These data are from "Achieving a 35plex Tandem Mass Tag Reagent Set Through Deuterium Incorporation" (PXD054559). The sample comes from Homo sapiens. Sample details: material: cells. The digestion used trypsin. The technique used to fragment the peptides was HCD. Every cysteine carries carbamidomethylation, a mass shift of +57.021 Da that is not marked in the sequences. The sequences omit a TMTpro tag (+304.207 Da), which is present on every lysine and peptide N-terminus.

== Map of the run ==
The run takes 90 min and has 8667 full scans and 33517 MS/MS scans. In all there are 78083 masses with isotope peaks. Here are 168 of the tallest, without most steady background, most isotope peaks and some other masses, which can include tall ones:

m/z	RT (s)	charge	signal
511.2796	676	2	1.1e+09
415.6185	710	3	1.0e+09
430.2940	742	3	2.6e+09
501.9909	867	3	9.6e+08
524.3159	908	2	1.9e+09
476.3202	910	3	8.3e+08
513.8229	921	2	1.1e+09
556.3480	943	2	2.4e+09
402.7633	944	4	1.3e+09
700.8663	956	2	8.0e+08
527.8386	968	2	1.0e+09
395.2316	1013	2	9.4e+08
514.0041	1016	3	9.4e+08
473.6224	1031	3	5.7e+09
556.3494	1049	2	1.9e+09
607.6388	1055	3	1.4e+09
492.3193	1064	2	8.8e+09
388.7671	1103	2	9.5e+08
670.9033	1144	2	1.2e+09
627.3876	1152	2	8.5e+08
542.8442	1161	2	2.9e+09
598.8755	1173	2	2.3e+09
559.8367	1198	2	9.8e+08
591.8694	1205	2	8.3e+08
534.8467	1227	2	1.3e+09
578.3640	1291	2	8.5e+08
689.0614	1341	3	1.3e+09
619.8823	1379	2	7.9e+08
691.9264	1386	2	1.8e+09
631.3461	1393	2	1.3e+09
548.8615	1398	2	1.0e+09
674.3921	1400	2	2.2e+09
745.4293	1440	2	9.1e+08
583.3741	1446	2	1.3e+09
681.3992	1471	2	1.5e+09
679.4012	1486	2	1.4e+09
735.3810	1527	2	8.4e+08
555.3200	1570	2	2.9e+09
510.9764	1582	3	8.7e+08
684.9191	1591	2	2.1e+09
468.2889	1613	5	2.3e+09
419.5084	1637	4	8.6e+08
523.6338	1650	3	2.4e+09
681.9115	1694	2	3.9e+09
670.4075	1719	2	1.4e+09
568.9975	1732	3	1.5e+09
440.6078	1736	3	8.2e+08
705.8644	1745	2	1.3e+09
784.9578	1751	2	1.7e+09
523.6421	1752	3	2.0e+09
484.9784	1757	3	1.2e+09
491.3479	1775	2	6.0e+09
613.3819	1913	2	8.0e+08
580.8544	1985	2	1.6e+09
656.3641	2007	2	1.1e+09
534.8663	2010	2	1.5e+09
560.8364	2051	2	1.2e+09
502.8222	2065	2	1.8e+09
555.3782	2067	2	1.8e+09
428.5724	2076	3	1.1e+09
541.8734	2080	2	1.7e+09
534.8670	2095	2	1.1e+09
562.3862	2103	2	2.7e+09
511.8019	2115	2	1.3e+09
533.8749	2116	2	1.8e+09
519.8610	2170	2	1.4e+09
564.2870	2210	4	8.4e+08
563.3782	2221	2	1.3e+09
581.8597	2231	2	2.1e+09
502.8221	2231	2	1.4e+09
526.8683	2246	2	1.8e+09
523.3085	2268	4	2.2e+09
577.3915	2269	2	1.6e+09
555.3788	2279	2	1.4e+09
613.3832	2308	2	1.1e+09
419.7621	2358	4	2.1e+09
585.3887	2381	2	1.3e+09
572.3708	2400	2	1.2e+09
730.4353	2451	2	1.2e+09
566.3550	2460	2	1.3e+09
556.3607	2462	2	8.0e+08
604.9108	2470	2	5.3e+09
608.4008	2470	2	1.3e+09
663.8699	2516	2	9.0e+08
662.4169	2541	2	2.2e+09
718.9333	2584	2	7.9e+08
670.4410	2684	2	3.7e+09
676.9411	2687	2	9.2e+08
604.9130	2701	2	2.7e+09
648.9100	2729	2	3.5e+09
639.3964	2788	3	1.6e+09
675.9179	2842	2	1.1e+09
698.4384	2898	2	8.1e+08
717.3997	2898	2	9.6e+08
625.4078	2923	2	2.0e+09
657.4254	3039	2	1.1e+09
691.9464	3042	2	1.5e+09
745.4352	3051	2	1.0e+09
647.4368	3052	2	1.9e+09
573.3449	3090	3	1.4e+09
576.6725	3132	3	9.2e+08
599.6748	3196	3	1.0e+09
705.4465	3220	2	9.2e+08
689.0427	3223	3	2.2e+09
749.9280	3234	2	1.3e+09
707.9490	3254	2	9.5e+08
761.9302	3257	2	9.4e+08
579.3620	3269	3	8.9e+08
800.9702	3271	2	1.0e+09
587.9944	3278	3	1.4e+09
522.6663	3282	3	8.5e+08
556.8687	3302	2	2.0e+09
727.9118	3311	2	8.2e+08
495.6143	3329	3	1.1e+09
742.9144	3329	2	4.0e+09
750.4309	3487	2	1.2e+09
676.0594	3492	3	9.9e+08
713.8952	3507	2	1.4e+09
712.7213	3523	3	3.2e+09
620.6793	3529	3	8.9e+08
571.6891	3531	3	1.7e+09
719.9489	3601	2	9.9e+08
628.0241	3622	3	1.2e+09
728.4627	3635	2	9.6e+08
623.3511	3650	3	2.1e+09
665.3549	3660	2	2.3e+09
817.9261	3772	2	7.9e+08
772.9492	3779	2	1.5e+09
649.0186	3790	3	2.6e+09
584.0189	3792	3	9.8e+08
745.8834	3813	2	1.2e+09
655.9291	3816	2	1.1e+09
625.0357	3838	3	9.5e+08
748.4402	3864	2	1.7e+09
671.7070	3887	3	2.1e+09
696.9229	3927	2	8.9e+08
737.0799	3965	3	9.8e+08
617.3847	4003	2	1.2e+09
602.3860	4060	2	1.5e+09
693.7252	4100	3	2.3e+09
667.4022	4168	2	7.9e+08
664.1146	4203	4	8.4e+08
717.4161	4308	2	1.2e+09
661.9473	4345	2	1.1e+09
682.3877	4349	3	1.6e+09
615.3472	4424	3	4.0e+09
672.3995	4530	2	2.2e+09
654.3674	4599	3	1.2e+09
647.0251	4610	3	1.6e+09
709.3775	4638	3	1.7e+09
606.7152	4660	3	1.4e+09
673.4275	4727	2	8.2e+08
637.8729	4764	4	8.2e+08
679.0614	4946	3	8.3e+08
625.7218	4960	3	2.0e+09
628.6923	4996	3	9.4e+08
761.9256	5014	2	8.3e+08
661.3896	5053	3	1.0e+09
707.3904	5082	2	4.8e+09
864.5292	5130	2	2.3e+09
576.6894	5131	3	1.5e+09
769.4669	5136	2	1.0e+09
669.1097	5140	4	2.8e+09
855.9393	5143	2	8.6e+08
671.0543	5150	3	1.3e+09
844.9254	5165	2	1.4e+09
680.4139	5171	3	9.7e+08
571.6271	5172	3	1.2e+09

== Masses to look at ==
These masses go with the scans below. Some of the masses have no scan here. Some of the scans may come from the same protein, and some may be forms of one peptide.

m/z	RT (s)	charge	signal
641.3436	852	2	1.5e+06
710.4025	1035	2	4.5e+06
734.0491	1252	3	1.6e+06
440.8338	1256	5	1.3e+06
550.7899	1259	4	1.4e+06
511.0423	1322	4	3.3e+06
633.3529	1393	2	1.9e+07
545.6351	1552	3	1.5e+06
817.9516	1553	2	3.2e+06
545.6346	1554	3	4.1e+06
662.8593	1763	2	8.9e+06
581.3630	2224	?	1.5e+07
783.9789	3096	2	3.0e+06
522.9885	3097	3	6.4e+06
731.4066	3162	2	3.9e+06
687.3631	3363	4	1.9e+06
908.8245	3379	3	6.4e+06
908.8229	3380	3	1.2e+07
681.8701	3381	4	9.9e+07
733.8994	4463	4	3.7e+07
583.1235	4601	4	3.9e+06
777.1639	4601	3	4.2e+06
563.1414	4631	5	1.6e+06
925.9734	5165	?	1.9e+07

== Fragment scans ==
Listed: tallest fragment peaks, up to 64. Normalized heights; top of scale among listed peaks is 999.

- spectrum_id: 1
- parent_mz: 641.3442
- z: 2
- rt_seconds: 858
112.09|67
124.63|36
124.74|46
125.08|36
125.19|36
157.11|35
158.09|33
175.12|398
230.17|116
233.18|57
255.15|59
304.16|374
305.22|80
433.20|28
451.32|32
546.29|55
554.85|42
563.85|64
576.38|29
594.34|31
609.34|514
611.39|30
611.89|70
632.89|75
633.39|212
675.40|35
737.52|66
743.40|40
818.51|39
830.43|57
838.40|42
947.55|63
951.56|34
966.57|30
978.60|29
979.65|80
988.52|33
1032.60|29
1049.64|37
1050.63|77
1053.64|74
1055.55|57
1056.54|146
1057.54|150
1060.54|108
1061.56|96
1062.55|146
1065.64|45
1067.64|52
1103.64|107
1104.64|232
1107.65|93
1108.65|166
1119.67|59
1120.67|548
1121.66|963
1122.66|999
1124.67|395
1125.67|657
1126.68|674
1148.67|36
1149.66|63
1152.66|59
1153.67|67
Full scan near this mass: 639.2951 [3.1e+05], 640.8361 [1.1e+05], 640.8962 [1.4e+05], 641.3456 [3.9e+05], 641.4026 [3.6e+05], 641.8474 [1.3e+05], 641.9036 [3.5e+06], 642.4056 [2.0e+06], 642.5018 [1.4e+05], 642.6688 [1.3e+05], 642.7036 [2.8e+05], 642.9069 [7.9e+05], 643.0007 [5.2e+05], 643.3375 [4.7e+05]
Matches:
- M[+15.9949]SLSPSSPR [90%]
Peak assignments: 112.09 R-NH3 immonium | 157.11 y1-H2O | 158.09 y1-NH3 | 175.12 y1 | 255.15 y2-NH3 | 305.22 cleaved tag | 609.34 p-CH4SO++ | 675.40 b4-CH4SO | 743.40 y7 | 830.43 y8

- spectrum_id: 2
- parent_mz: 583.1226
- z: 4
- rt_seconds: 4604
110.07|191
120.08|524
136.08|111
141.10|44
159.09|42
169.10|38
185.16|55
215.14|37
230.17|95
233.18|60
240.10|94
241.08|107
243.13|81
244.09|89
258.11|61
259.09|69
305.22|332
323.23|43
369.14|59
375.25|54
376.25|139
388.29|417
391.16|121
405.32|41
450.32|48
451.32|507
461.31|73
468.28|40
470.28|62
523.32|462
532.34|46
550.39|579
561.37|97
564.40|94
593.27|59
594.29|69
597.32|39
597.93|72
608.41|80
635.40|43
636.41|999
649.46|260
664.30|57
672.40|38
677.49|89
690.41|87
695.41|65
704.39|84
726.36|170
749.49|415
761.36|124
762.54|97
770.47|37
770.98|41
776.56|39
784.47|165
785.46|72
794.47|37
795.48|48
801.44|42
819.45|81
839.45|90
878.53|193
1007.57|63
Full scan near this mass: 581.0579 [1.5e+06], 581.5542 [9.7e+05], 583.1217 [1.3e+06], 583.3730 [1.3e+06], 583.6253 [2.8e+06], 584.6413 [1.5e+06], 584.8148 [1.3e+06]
Matches:
- AFLIEEQKIVVK [99%]
Peak assignments: 120.08 F immonium | 215.14 int(IE-CO) | 240.10 int(EQ-H2O) | 241.08 int(EE-H2O) | 243.13 int(IE) | 258.11 int(EQ) | 259.09 int(EE) | 305.22 cleaved tag | 376.25 b1 | 451.32 y1 | 523.32 b2 | 550.39 y2 | 561.37 int(QK) | 597.93 y5++ | 608.41 a3 | 636.41 b3 | 649.46 y3 | 672.40 int(EQK-H2O) | 690.41 int(EQK) | 749.49 b4 | 762.54 y4 | 784.47 b8++ | 819.45 int(EEQK) | 878.53 b5 | 1007.57 b6

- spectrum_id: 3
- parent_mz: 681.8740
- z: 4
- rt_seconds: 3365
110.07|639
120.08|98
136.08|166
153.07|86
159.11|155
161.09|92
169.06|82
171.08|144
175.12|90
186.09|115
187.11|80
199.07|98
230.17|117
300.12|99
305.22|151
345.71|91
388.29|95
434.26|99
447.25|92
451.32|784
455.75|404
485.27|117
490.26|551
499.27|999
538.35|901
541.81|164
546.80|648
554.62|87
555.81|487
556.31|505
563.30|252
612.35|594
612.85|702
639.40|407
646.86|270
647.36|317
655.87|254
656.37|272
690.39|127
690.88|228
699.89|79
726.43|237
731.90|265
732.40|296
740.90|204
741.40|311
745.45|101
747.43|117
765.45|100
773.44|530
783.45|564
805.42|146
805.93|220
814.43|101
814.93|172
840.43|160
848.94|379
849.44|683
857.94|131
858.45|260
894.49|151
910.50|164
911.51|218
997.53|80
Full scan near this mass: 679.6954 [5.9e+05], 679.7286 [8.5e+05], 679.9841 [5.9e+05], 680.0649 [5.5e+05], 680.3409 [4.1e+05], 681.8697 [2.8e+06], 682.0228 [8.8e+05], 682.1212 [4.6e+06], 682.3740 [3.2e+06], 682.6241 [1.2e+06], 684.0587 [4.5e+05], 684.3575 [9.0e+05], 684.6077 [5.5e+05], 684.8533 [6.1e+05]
Matches:
- EEPLHSIISSTESVQGSTSK [90%]
Peak assignments: 110.07 H immonium | 159.11 int(SV-CO) | 186.09 int(QG) | 187.11 int(SV) | 305.22 cleaved tag | 434.26 b1 | 447.25 y6-H2O++ | 451.32 y1 | 455.75 b5++ | 490.26 b6-H2O++ | 499.27 b6++ | 538.35 y2 | 546.80 b7-H2O++ | 555.81 b7++ | 556.31 b7++ M+1 | 563.30 b2 | 612.35 b8++ | 612.85 b8++ M+1 | 639.40 y3 | 646.86 b9-H2O++ | 647.36 b9-H2O++ M+1 | 655.87 b9++ | 656.37 b9++ M+1 | 726.43 y4 | 740.90 b11-H2O++ | 741.40 b11-H2O++ M+1 | 745.45 a4 | 765.45 y5-H2O | 773.44 b4 | 783.45 y5 | 805.42 b12-H2O++ | 805.93 b12-H2O++ M+1 | 814.43 b12++ | 814.93 b12++ M+1 | 848.94 b13-H2O++ | 849.44 b13-H2O++ M+1 | 857.94 b13++ | 858.45 b13++ M+1 | 894.49 y6-NH3 | 910.50 b5 | 911.51 y6 | 997.53 b6

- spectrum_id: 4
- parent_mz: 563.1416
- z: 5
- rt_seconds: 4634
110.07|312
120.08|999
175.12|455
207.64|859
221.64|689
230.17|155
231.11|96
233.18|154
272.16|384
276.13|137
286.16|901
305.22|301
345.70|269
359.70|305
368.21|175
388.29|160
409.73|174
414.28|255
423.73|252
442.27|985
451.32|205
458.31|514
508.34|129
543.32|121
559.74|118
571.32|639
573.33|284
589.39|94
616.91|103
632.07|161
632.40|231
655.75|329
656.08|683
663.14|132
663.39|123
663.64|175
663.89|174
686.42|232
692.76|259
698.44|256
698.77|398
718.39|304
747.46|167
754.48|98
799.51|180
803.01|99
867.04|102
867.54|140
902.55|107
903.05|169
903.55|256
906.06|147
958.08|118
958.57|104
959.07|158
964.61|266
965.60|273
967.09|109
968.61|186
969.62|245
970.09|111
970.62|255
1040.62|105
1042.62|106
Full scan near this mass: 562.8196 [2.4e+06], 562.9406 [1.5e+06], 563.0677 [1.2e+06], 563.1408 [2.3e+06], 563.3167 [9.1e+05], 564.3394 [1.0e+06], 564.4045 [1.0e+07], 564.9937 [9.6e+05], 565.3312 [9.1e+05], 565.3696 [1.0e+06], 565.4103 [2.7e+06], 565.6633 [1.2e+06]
Matches:
- HEFQAETKKLLDIVAR selected as M+1 [99%]
Peak assignments: 110.07 H immonium | 120.08 F immonium | 175.12 y1 | 221.64 b1++ | 276.13 int(FQ) | 286.16 b2++ | 305.22 cleaved tag | 359.70 b3++ | 414.28 a1 | 423.73 b4++ | 442.27 b1 | 458.31 y4 | 543.32 a2 | 571.32 b2 | 573.33 y5 | 632.07 y11+++ | 632.40 y11+++ M+1 | 655.75 y12+++ | 656.08 y12+++ M+1 | 686.42 y6 | 698.44 y13+++ | 698.77 y13+++ M+1 | 718.39 b3 | 747.46 y14+++ | 799.51 y7

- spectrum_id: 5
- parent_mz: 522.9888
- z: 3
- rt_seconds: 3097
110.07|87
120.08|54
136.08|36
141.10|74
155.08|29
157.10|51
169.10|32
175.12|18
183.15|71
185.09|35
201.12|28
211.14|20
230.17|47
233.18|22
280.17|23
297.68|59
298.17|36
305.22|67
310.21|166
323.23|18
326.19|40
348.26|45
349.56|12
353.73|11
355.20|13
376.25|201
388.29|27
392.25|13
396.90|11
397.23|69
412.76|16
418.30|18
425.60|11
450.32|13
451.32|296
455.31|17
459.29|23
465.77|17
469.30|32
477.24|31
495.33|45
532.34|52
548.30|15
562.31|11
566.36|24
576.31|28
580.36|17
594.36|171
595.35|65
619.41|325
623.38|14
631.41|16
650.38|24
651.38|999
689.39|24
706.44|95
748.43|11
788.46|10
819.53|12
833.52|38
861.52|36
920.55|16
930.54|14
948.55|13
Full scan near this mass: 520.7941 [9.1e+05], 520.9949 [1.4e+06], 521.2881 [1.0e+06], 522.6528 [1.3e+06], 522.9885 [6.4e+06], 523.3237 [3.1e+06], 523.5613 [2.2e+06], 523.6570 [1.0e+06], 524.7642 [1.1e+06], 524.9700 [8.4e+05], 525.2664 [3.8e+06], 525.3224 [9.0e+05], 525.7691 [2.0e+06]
Matches:
- AFAGPLSPAK [99%]
Peak assignments: 120.08 F immonium | 141.10 int(PA-CO) | 155.08 int(GP) | 157.10 int(SP-CO) | 169.10 int(PA) | 183.15 int(PL-CO) | 185.09 int(SP) | 201.12 int(LS) | 211.14 int(PL) | 280.17 int(PLS-H2O) | 298.17 int(PLS) | 305.22 cleaved tag | 310.21 y3++ | 348.26 a1 | 353.73 y4++ | 355.20 int(GPLS) | 376.25 b1 | 451.32 y1 | 495.33 a2 | 566.36 a3 | 594.36 b3 | 619.41 y3 | 623.38 a4 | 651.38 b4 | 706.44 y4 | 748.43 b5 | 819.53 y5 | 833.52 a6 | 861.52 b6 | 920.55 a7 | 930.54 b7-H2O | 948.55 b7

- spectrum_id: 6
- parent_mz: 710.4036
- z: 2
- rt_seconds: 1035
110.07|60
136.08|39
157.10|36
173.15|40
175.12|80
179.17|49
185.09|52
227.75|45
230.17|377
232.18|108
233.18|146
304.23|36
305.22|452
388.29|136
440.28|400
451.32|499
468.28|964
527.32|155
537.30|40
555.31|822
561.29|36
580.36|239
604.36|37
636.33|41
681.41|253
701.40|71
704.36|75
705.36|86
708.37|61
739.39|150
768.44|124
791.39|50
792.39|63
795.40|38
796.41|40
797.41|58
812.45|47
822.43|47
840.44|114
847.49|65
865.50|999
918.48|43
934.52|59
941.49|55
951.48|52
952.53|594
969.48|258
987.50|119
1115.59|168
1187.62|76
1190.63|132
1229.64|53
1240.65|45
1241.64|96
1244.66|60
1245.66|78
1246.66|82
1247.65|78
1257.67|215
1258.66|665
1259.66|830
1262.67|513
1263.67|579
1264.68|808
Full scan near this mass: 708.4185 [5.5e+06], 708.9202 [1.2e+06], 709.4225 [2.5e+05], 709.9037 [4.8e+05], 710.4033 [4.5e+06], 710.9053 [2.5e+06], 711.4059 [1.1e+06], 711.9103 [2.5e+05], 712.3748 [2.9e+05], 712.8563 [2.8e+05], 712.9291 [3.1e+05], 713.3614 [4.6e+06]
Matches:
- YSPSTEK [99%]
Peak assignments: 136.08 Y immonium | 157.10 int(SP-CO) | 185.09 int(SP) | 305.22 cleaved tag | 440.28 a1 | 451.32 y1 | 468.28 b1 | 527.32 a2 | 537.30 b2-H2O | 555.31 b2 | 580.36 y2 | 681.41 y3 | 701.40 p-H2O++ | 739.39 b4 | 768.44 y4 | 812.45 a5 | 822.43 b5-H2O | 840.44 b5 | 847.49 y5-H2O | 865.50 y5 | 934.52 y6-H2O | 941.49 a6 | 951.48 b6-H2O | 952.53 y6 | 969.48 b6

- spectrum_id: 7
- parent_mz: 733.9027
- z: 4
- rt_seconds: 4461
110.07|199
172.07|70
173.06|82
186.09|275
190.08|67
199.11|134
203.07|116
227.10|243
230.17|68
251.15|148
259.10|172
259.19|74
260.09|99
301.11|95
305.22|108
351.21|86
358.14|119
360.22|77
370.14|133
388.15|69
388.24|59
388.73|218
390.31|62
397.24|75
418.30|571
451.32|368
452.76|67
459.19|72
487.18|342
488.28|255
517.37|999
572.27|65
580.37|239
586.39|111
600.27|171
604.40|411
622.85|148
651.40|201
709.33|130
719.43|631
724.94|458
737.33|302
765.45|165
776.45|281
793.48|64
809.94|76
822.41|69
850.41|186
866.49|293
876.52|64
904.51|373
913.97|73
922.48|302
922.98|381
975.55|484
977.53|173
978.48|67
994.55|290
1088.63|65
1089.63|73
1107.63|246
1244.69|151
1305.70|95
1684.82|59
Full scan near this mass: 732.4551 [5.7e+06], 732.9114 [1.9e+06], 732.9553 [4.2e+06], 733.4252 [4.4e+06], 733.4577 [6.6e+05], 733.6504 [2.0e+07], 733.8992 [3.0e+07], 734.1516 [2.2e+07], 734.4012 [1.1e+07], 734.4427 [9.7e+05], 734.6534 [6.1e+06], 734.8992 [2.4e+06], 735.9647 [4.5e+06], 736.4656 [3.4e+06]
Matches:
- LVSDGQALPEMEIHLQTNAEK selected as M+1 [99%]
Peak assignments: 110.07 H immonium | 173.06 int(DG) | 186.09 int(GQ) | 199.11 int(PE-CO) | 203.07 int(SD) | 227.10 int(PE) | 251.15 int(IH) | 260.09 int(SDG) | 301.11 int(DGQ) | 305.22 cleaved tag | 358.14 int(PEM) | 388.15 int(SDGQ) | 390.31 a1 | 418.30 b1 | 451.32 y1 | 487.18 int(PEME) | 517.37 b2 | 580.37 y2 | 586.39 b3-H2O | 600.27 int(PEMEI) | 604.40 b3 | 622.85 y8++ | 651.40 y3 | 719.43 b4 | 737.33 int(PEMEIH) | 765.45 y4 | 776.45 b5 | 866.49 y5 | 876.52 a6 | 904.51 b6 | 913.97 y13-NH3++ | 922.48 y13++ | 922.98 y13++ M+1 | 975.55 b7 | 977.53 y6-NH3 | 994.55 y6 | 1088.63 b8 | 1089.63 y7-H2O | 1107.63 y7 | 1244.69 y8

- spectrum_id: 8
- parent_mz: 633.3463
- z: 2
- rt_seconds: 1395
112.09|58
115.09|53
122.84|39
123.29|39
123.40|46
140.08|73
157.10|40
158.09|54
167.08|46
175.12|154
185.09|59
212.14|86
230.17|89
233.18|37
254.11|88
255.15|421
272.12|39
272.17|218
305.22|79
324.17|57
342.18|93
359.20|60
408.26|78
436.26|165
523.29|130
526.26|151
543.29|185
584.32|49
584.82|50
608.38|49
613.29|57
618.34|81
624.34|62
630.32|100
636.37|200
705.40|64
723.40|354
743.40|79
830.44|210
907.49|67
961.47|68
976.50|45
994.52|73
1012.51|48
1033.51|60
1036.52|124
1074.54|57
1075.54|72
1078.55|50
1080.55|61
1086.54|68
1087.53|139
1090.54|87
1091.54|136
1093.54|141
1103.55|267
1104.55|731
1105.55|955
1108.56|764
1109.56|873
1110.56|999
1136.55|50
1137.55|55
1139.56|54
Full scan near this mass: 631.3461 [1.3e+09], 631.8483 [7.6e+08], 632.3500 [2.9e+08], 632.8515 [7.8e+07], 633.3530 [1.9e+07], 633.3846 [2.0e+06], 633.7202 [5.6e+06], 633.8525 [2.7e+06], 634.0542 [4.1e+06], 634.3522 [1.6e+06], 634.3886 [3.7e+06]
Relative to scan 1, the neutral mass is about 16.00 Da lighter. The peaks in common include scan 1's y1, y7 and y8.
Matches:
- MSLSPSSPR [99%]
Peak assignments: 112.09 R-NH3 immonium | 158.09 y1-NH3 | 175.12 y1 | 254.11 int(SPS-H2O) | 255.15 y2-NH3 | 272.12 int(SPS) | 272.17 y2 | 305.22 cleaved tag | 342.18 y3-NH3 | 359.20 y3 | 408.26 a1 | 436.26 b1 | 523.29 b2 | 526.26 y5-NH3 | 543.29 y5 | 608.38 a3 | 613.29 y6-NH3 | 624.34 p-H2O++ | 630.32 y6 | 636.37 b3 | 705.40 b4-H2O | 723.40 b4 | 743.40 y7 | 830.44 y8 | 907.49 b6 | 976.50 b7-H2O | 994.52 b7

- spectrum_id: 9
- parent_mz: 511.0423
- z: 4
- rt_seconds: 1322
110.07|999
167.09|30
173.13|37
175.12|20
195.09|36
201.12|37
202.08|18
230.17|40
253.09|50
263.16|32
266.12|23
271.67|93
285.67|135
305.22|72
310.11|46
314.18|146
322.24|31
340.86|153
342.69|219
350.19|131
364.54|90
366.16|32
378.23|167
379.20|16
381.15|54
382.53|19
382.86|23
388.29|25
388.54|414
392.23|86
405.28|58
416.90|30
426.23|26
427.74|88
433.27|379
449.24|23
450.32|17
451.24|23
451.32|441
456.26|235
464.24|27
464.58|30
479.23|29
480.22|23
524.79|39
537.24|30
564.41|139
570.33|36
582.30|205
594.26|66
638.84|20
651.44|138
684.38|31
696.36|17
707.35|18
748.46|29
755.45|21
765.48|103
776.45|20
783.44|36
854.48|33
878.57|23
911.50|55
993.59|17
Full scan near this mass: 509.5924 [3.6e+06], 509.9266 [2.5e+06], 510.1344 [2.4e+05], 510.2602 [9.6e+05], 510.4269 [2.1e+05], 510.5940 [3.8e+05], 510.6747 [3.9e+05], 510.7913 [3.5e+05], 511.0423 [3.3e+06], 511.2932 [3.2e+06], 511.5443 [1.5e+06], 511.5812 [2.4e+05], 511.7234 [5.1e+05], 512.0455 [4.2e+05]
Matches:
- QHGGVAGHDLNSLK [99%]
Peak assignments: 110.07 H immonium | 167.09 int(HG-CO) | 173.13 int(SL-CO) | 195.09 int(HG) | 201.12 int(SL) | 202.08 int(NS) | 253.09 int(HD) | 266.12 int(AGH) | 285.67 b2++ | 305.22 cleaved tag | 310.11 int(GHD) | 314.18 b3++ | 342.69 b4++ | 350.19 b8+++ | 381.15 int(AGHD) | 388.54 b9+++ | 392.23 b5++ | 405.28 a1 | 426.23 b10+++ | 427.74 b6++ | 433.27 b1 | 451.32 y1 | 456.26 b7++ | 464.24 b11+++ | 464.58 b11+++ M+1 | 480.22 int(HDLN) | 524.79 b8++ | 564.41 y2 | 570.33 b2 | 582.30 b9++ | 638.84 b10++ | 651.44 y3 | 684.38 b4 | 748.46 y4-NH3 | 755.45 a5 | 765.48 y4 | 783.44 b5 | 854.48 b6 | 878.57 y5 | 911.50 b7 | 993.59 y6

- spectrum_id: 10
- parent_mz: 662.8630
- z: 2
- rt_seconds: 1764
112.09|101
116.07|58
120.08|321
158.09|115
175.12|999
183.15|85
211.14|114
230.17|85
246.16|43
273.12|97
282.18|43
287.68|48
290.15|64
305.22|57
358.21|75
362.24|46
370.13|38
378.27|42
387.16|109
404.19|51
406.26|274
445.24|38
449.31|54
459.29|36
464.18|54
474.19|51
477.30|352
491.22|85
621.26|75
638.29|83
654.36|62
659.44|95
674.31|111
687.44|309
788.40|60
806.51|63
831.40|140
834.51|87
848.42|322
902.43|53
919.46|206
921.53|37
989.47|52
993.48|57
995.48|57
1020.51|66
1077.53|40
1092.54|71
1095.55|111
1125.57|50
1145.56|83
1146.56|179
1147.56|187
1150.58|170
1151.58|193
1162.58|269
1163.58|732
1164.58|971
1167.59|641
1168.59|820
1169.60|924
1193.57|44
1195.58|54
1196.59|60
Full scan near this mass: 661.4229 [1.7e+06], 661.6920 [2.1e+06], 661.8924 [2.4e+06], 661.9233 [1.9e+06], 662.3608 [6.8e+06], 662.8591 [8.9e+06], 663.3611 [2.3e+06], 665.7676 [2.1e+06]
Matches:
- TAPLFSNDR [99%]
Peak assignments: 112.09 R-NH3 immonium | 120.08 F immonium | 158.09 y1-NH3 | 175.12 y1 | 273.12 y2-NH3 | 282.18 int(APL) | 290.15 y2 | 305.22 cleaved tag | 358.21 int(PLF) | 378.27 a1 | 387.16 y3-NH3 | 404.19 y3 | 406.26 b1 | 445.24 int(PLFS) | 449.31 a2 | 459.29 b2-H2O | 464.18 int(FSND) | 474.19 y4-NH3 | 477.30 b2 | 491.22 y4 | 621.26 y5-NH3 | 638.29 y5 | 654.36 p-NH3++ | 659.44 a4 | 674.31 int(PLFSND) | 687.44 b4 | 806.51 a5 | 831.40 y7-NH3 | 834.51 b5 | 848.42 y7 | 902.43 y8-NH3 | 919.46 y8 | 921.53 b6

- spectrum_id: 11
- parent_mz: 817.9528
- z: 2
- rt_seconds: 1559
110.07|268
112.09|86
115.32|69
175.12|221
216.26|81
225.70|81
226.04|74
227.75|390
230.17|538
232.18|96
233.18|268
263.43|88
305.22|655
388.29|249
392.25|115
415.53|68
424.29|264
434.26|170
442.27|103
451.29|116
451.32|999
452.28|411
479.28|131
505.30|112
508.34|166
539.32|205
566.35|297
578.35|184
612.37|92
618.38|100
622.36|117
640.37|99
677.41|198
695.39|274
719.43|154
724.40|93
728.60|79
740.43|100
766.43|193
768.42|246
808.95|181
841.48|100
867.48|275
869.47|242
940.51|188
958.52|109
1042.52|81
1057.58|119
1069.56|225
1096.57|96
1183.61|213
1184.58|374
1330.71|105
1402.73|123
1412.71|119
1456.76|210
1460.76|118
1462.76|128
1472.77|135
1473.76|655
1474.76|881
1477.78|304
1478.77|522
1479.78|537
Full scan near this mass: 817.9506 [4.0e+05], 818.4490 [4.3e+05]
Matches:
- FSTQTAEDK [99%]
Peak assignments: 305.22 cleaved tag | 424.29 a1 | 451.32 y1 | 452.28 b1 | 539.32 b2 | 566.35 y2 | 612.37 a3 | 622.36 b3-H2O | 640.37 b3 | 695.39 y3 | 740.43 a4 | 766.43 y4 | 768.42 b4 | 808.95 p-H2O++ | 841.48 a5 | 867.48 y5 | 869.47 b5 | 940.51 b6 | 1069.56 b7 | 1183.61 y8 | 1184.58 b8

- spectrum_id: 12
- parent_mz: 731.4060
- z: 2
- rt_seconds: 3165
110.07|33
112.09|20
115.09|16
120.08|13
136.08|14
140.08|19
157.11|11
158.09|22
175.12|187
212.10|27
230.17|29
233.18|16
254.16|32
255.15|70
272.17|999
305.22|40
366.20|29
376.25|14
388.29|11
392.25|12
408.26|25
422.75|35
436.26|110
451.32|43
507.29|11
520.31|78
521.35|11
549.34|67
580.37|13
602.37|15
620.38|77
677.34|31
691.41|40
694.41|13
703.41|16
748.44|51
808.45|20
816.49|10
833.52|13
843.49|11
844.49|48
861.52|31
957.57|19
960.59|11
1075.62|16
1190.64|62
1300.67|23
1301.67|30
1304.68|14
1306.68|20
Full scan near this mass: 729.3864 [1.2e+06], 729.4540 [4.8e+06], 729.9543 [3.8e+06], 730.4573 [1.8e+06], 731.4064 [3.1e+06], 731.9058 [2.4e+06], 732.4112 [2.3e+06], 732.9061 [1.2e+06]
Matches:
- MIAAGLVDDPR [99%]
Peak assignments: 112.09 R-NH3 immonium | 157.11 y1-H2O | 158.09 y1-NH3 | 175.12 y1 | 254.16 y2-H2O | 255.15 y2-NH3 | 272.17 y2 | 305.22 cleaved tag | 408.26 a1 | 436.26 b1 | 521.35 a2 | 549.34 b2 | 602.37 b3-H2O | 620.38 b3 | 691.41 b4 | 748.44 b5 | 833.52 a6 | 861.52 b6 | 960.59 b7 | 1075.62 b8 | 1190.64 b9

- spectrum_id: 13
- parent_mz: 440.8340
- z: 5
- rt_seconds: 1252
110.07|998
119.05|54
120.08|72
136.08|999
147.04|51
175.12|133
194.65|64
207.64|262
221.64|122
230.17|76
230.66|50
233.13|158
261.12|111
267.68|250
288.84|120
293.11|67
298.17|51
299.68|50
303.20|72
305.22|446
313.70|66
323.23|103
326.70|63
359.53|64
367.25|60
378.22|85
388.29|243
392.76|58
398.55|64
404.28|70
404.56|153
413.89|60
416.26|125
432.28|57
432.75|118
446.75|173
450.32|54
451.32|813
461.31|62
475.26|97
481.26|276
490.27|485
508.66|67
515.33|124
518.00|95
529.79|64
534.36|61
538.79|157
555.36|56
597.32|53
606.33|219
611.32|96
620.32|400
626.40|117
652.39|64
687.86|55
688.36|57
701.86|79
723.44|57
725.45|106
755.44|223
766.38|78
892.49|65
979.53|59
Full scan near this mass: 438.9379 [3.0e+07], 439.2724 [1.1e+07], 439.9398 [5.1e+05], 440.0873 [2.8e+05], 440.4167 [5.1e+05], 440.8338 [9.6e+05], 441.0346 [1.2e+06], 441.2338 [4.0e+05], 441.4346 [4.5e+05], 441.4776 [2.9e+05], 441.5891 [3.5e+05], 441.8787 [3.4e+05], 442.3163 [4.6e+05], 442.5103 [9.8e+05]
Matches:
- HLAEHSPYYEAM[+15.9949]K [99%]
Peak assignments: 110.07 H immonium | 136.08 Y immonium | 221.64 b1++ | 233.13 int(PY-CO) | 261.12 int(PY) | 267.68 y2-CH4SO++ | 293.11 int(YE) | 298.17 b5+++ | 299.68 y2++ | 305.22 cleaved tag | 313.70 b3++ | 359.53 b7+++ | 378.22 b4++ | 413.89 b8+++ | 446.75 b5++ | 451.32 y1 | 481.26 b6-H2O++ | 490.27 b6++ | 529.79 b7-H2O++ | 534.36 y2-CH4SO | 538.79 b7++ | 555.36 b2 | 620.32 b8++ | 626.40 b3 | 701.86 b9++ | 755.44 b4 | 766.38 b10++ | 892.49 b5 | 979.53 b6

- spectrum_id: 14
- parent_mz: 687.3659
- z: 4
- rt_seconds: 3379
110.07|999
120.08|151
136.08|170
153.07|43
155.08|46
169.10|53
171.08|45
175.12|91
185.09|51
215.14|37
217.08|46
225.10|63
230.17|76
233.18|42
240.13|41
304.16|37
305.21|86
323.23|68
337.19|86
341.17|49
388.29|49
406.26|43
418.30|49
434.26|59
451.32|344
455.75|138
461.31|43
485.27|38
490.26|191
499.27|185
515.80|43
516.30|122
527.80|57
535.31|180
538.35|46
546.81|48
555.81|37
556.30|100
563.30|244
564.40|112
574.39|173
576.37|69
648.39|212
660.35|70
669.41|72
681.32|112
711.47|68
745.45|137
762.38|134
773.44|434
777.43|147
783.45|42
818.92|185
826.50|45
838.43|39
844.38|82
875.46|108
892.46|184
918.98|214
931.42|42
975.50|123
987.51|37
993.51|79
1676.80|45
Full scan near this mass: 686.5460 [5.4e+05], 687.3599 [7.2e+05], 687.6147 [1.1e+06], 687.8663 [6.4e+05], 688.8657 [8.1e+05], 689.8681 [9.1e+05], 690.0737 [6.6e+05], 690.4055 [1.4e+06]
Compared with scan 3, the neutral mass is about 21.97 Da heavier. Recurring here: scan 3's b2, b4, b5++, b6++, b7++, y1, y2 and y5.
Matches:
- EEPLHSIISSTESVQGSTSK plus a sodium ion in place of a proton (+21.982 Da), site not determined [90%]
Peak assignments: 110.07 H immonium | 225.10 int(HS) | 305.21 cleaved tag | 406.26 a1 | 434.26 b1 | 451.32 y1 | 455.75 b5++ | 490.26 b6-H2O++ | 499.27 b6++ | 535.31 a2 | 538.35 y2 | 546.81 b7-H2O++ | 555.81 b7++ | 563.30 b2 | 660.35 b3 | 762.38 y12++ | 773.44 b4 | 783.45 y5 | 818.92 y13++ | 875.46 y14++ | 918.98 y15++ | 987.51 y16++

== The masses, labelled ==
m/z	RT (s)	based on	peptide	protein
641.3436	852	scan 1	M[+15.9949]SLSPSSPR	ANKLE2
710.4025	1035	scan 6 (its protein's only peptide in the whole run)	YSPSTEK	NRBF2 (rests on one peptide)
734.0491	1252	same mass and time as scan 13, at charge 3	HLAEHSPYYEAM[+15.9949]K	TRAP1
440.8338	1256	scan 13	HLAEHSPYYEAM[+15.9949]K	TRAP1
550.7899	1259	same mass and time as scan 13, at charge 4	HLAEHSPYYEAM[+15.9949]K	TRAP1
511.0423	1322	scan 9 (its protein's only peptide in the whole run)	QHGGVAGHDLNSLK	FAM200C (rests on one peptide)
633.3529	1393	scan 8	MSLSPSSPR	ANKLE2
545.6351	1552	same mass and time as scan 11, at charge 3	FSTQTAEDK	TRAP1
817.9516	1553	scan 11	FSTQTAEDK	TRAP1
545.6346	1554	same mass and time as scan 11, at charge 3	FSTQTAEDK	TRAP1
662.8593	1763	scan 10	TAPLFSNDR	ANKLE2
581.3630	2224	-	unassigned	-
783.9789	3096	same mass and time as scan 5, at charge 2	AFAGPLSPAK	ANKLE2
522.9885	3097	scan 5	AFAGPLSPAK	ANKLE2
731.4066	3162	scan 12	MIAAGLVDDPR	TRAP1
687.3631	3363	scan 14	EEPLHSIISSTESVQGSTSK with a sodium ion in place of a proton (+21.982 Da); the site is not settled	TRAP1
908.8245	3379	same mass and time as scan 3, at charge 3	EEPLHSIISSTESVQGSTSK	TRAP1
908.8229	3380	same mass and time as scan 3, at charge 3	EEPLHSIISSTESVQGSTSK	TRAP1
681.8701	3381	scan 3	EEPLHSIISSTESVQGSTSK	TRAP1
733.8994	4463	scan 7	LVSDGQALPEMEIHLQTNAEK selected as M+1	TRAP1
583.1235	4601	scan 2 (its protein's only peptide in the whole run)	AFLIEEQKIVVK	RPL34 (rests on one peptide)
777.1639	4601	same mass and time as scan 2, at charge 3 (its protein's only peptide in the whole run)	AFLIEEQKIVVK	RPL34 (rests on one peptide)
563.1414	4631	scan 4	HEFQAETKKLLDIVAR selected as M+1	TRAP1
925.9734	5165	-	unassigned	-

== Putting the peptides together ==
- Scans 1, 5, 8 and 10: 3 peptides of Ankyrin repeat and LEM domain-containing protein 2 (ANKLE2, Q86XL3). These scans cover residues 272-280, 522-531 and 801-809 of its 938 residues.
- Scans 3, 4, 7, 11, 12, 13 and 14: 6 peptides of Heat shock protein 75 kDa, mitochondrial (TRAP1, Q12931). These scans cover residues 59-103, 131-151, 506-518 and 677-687 of its 704 residues.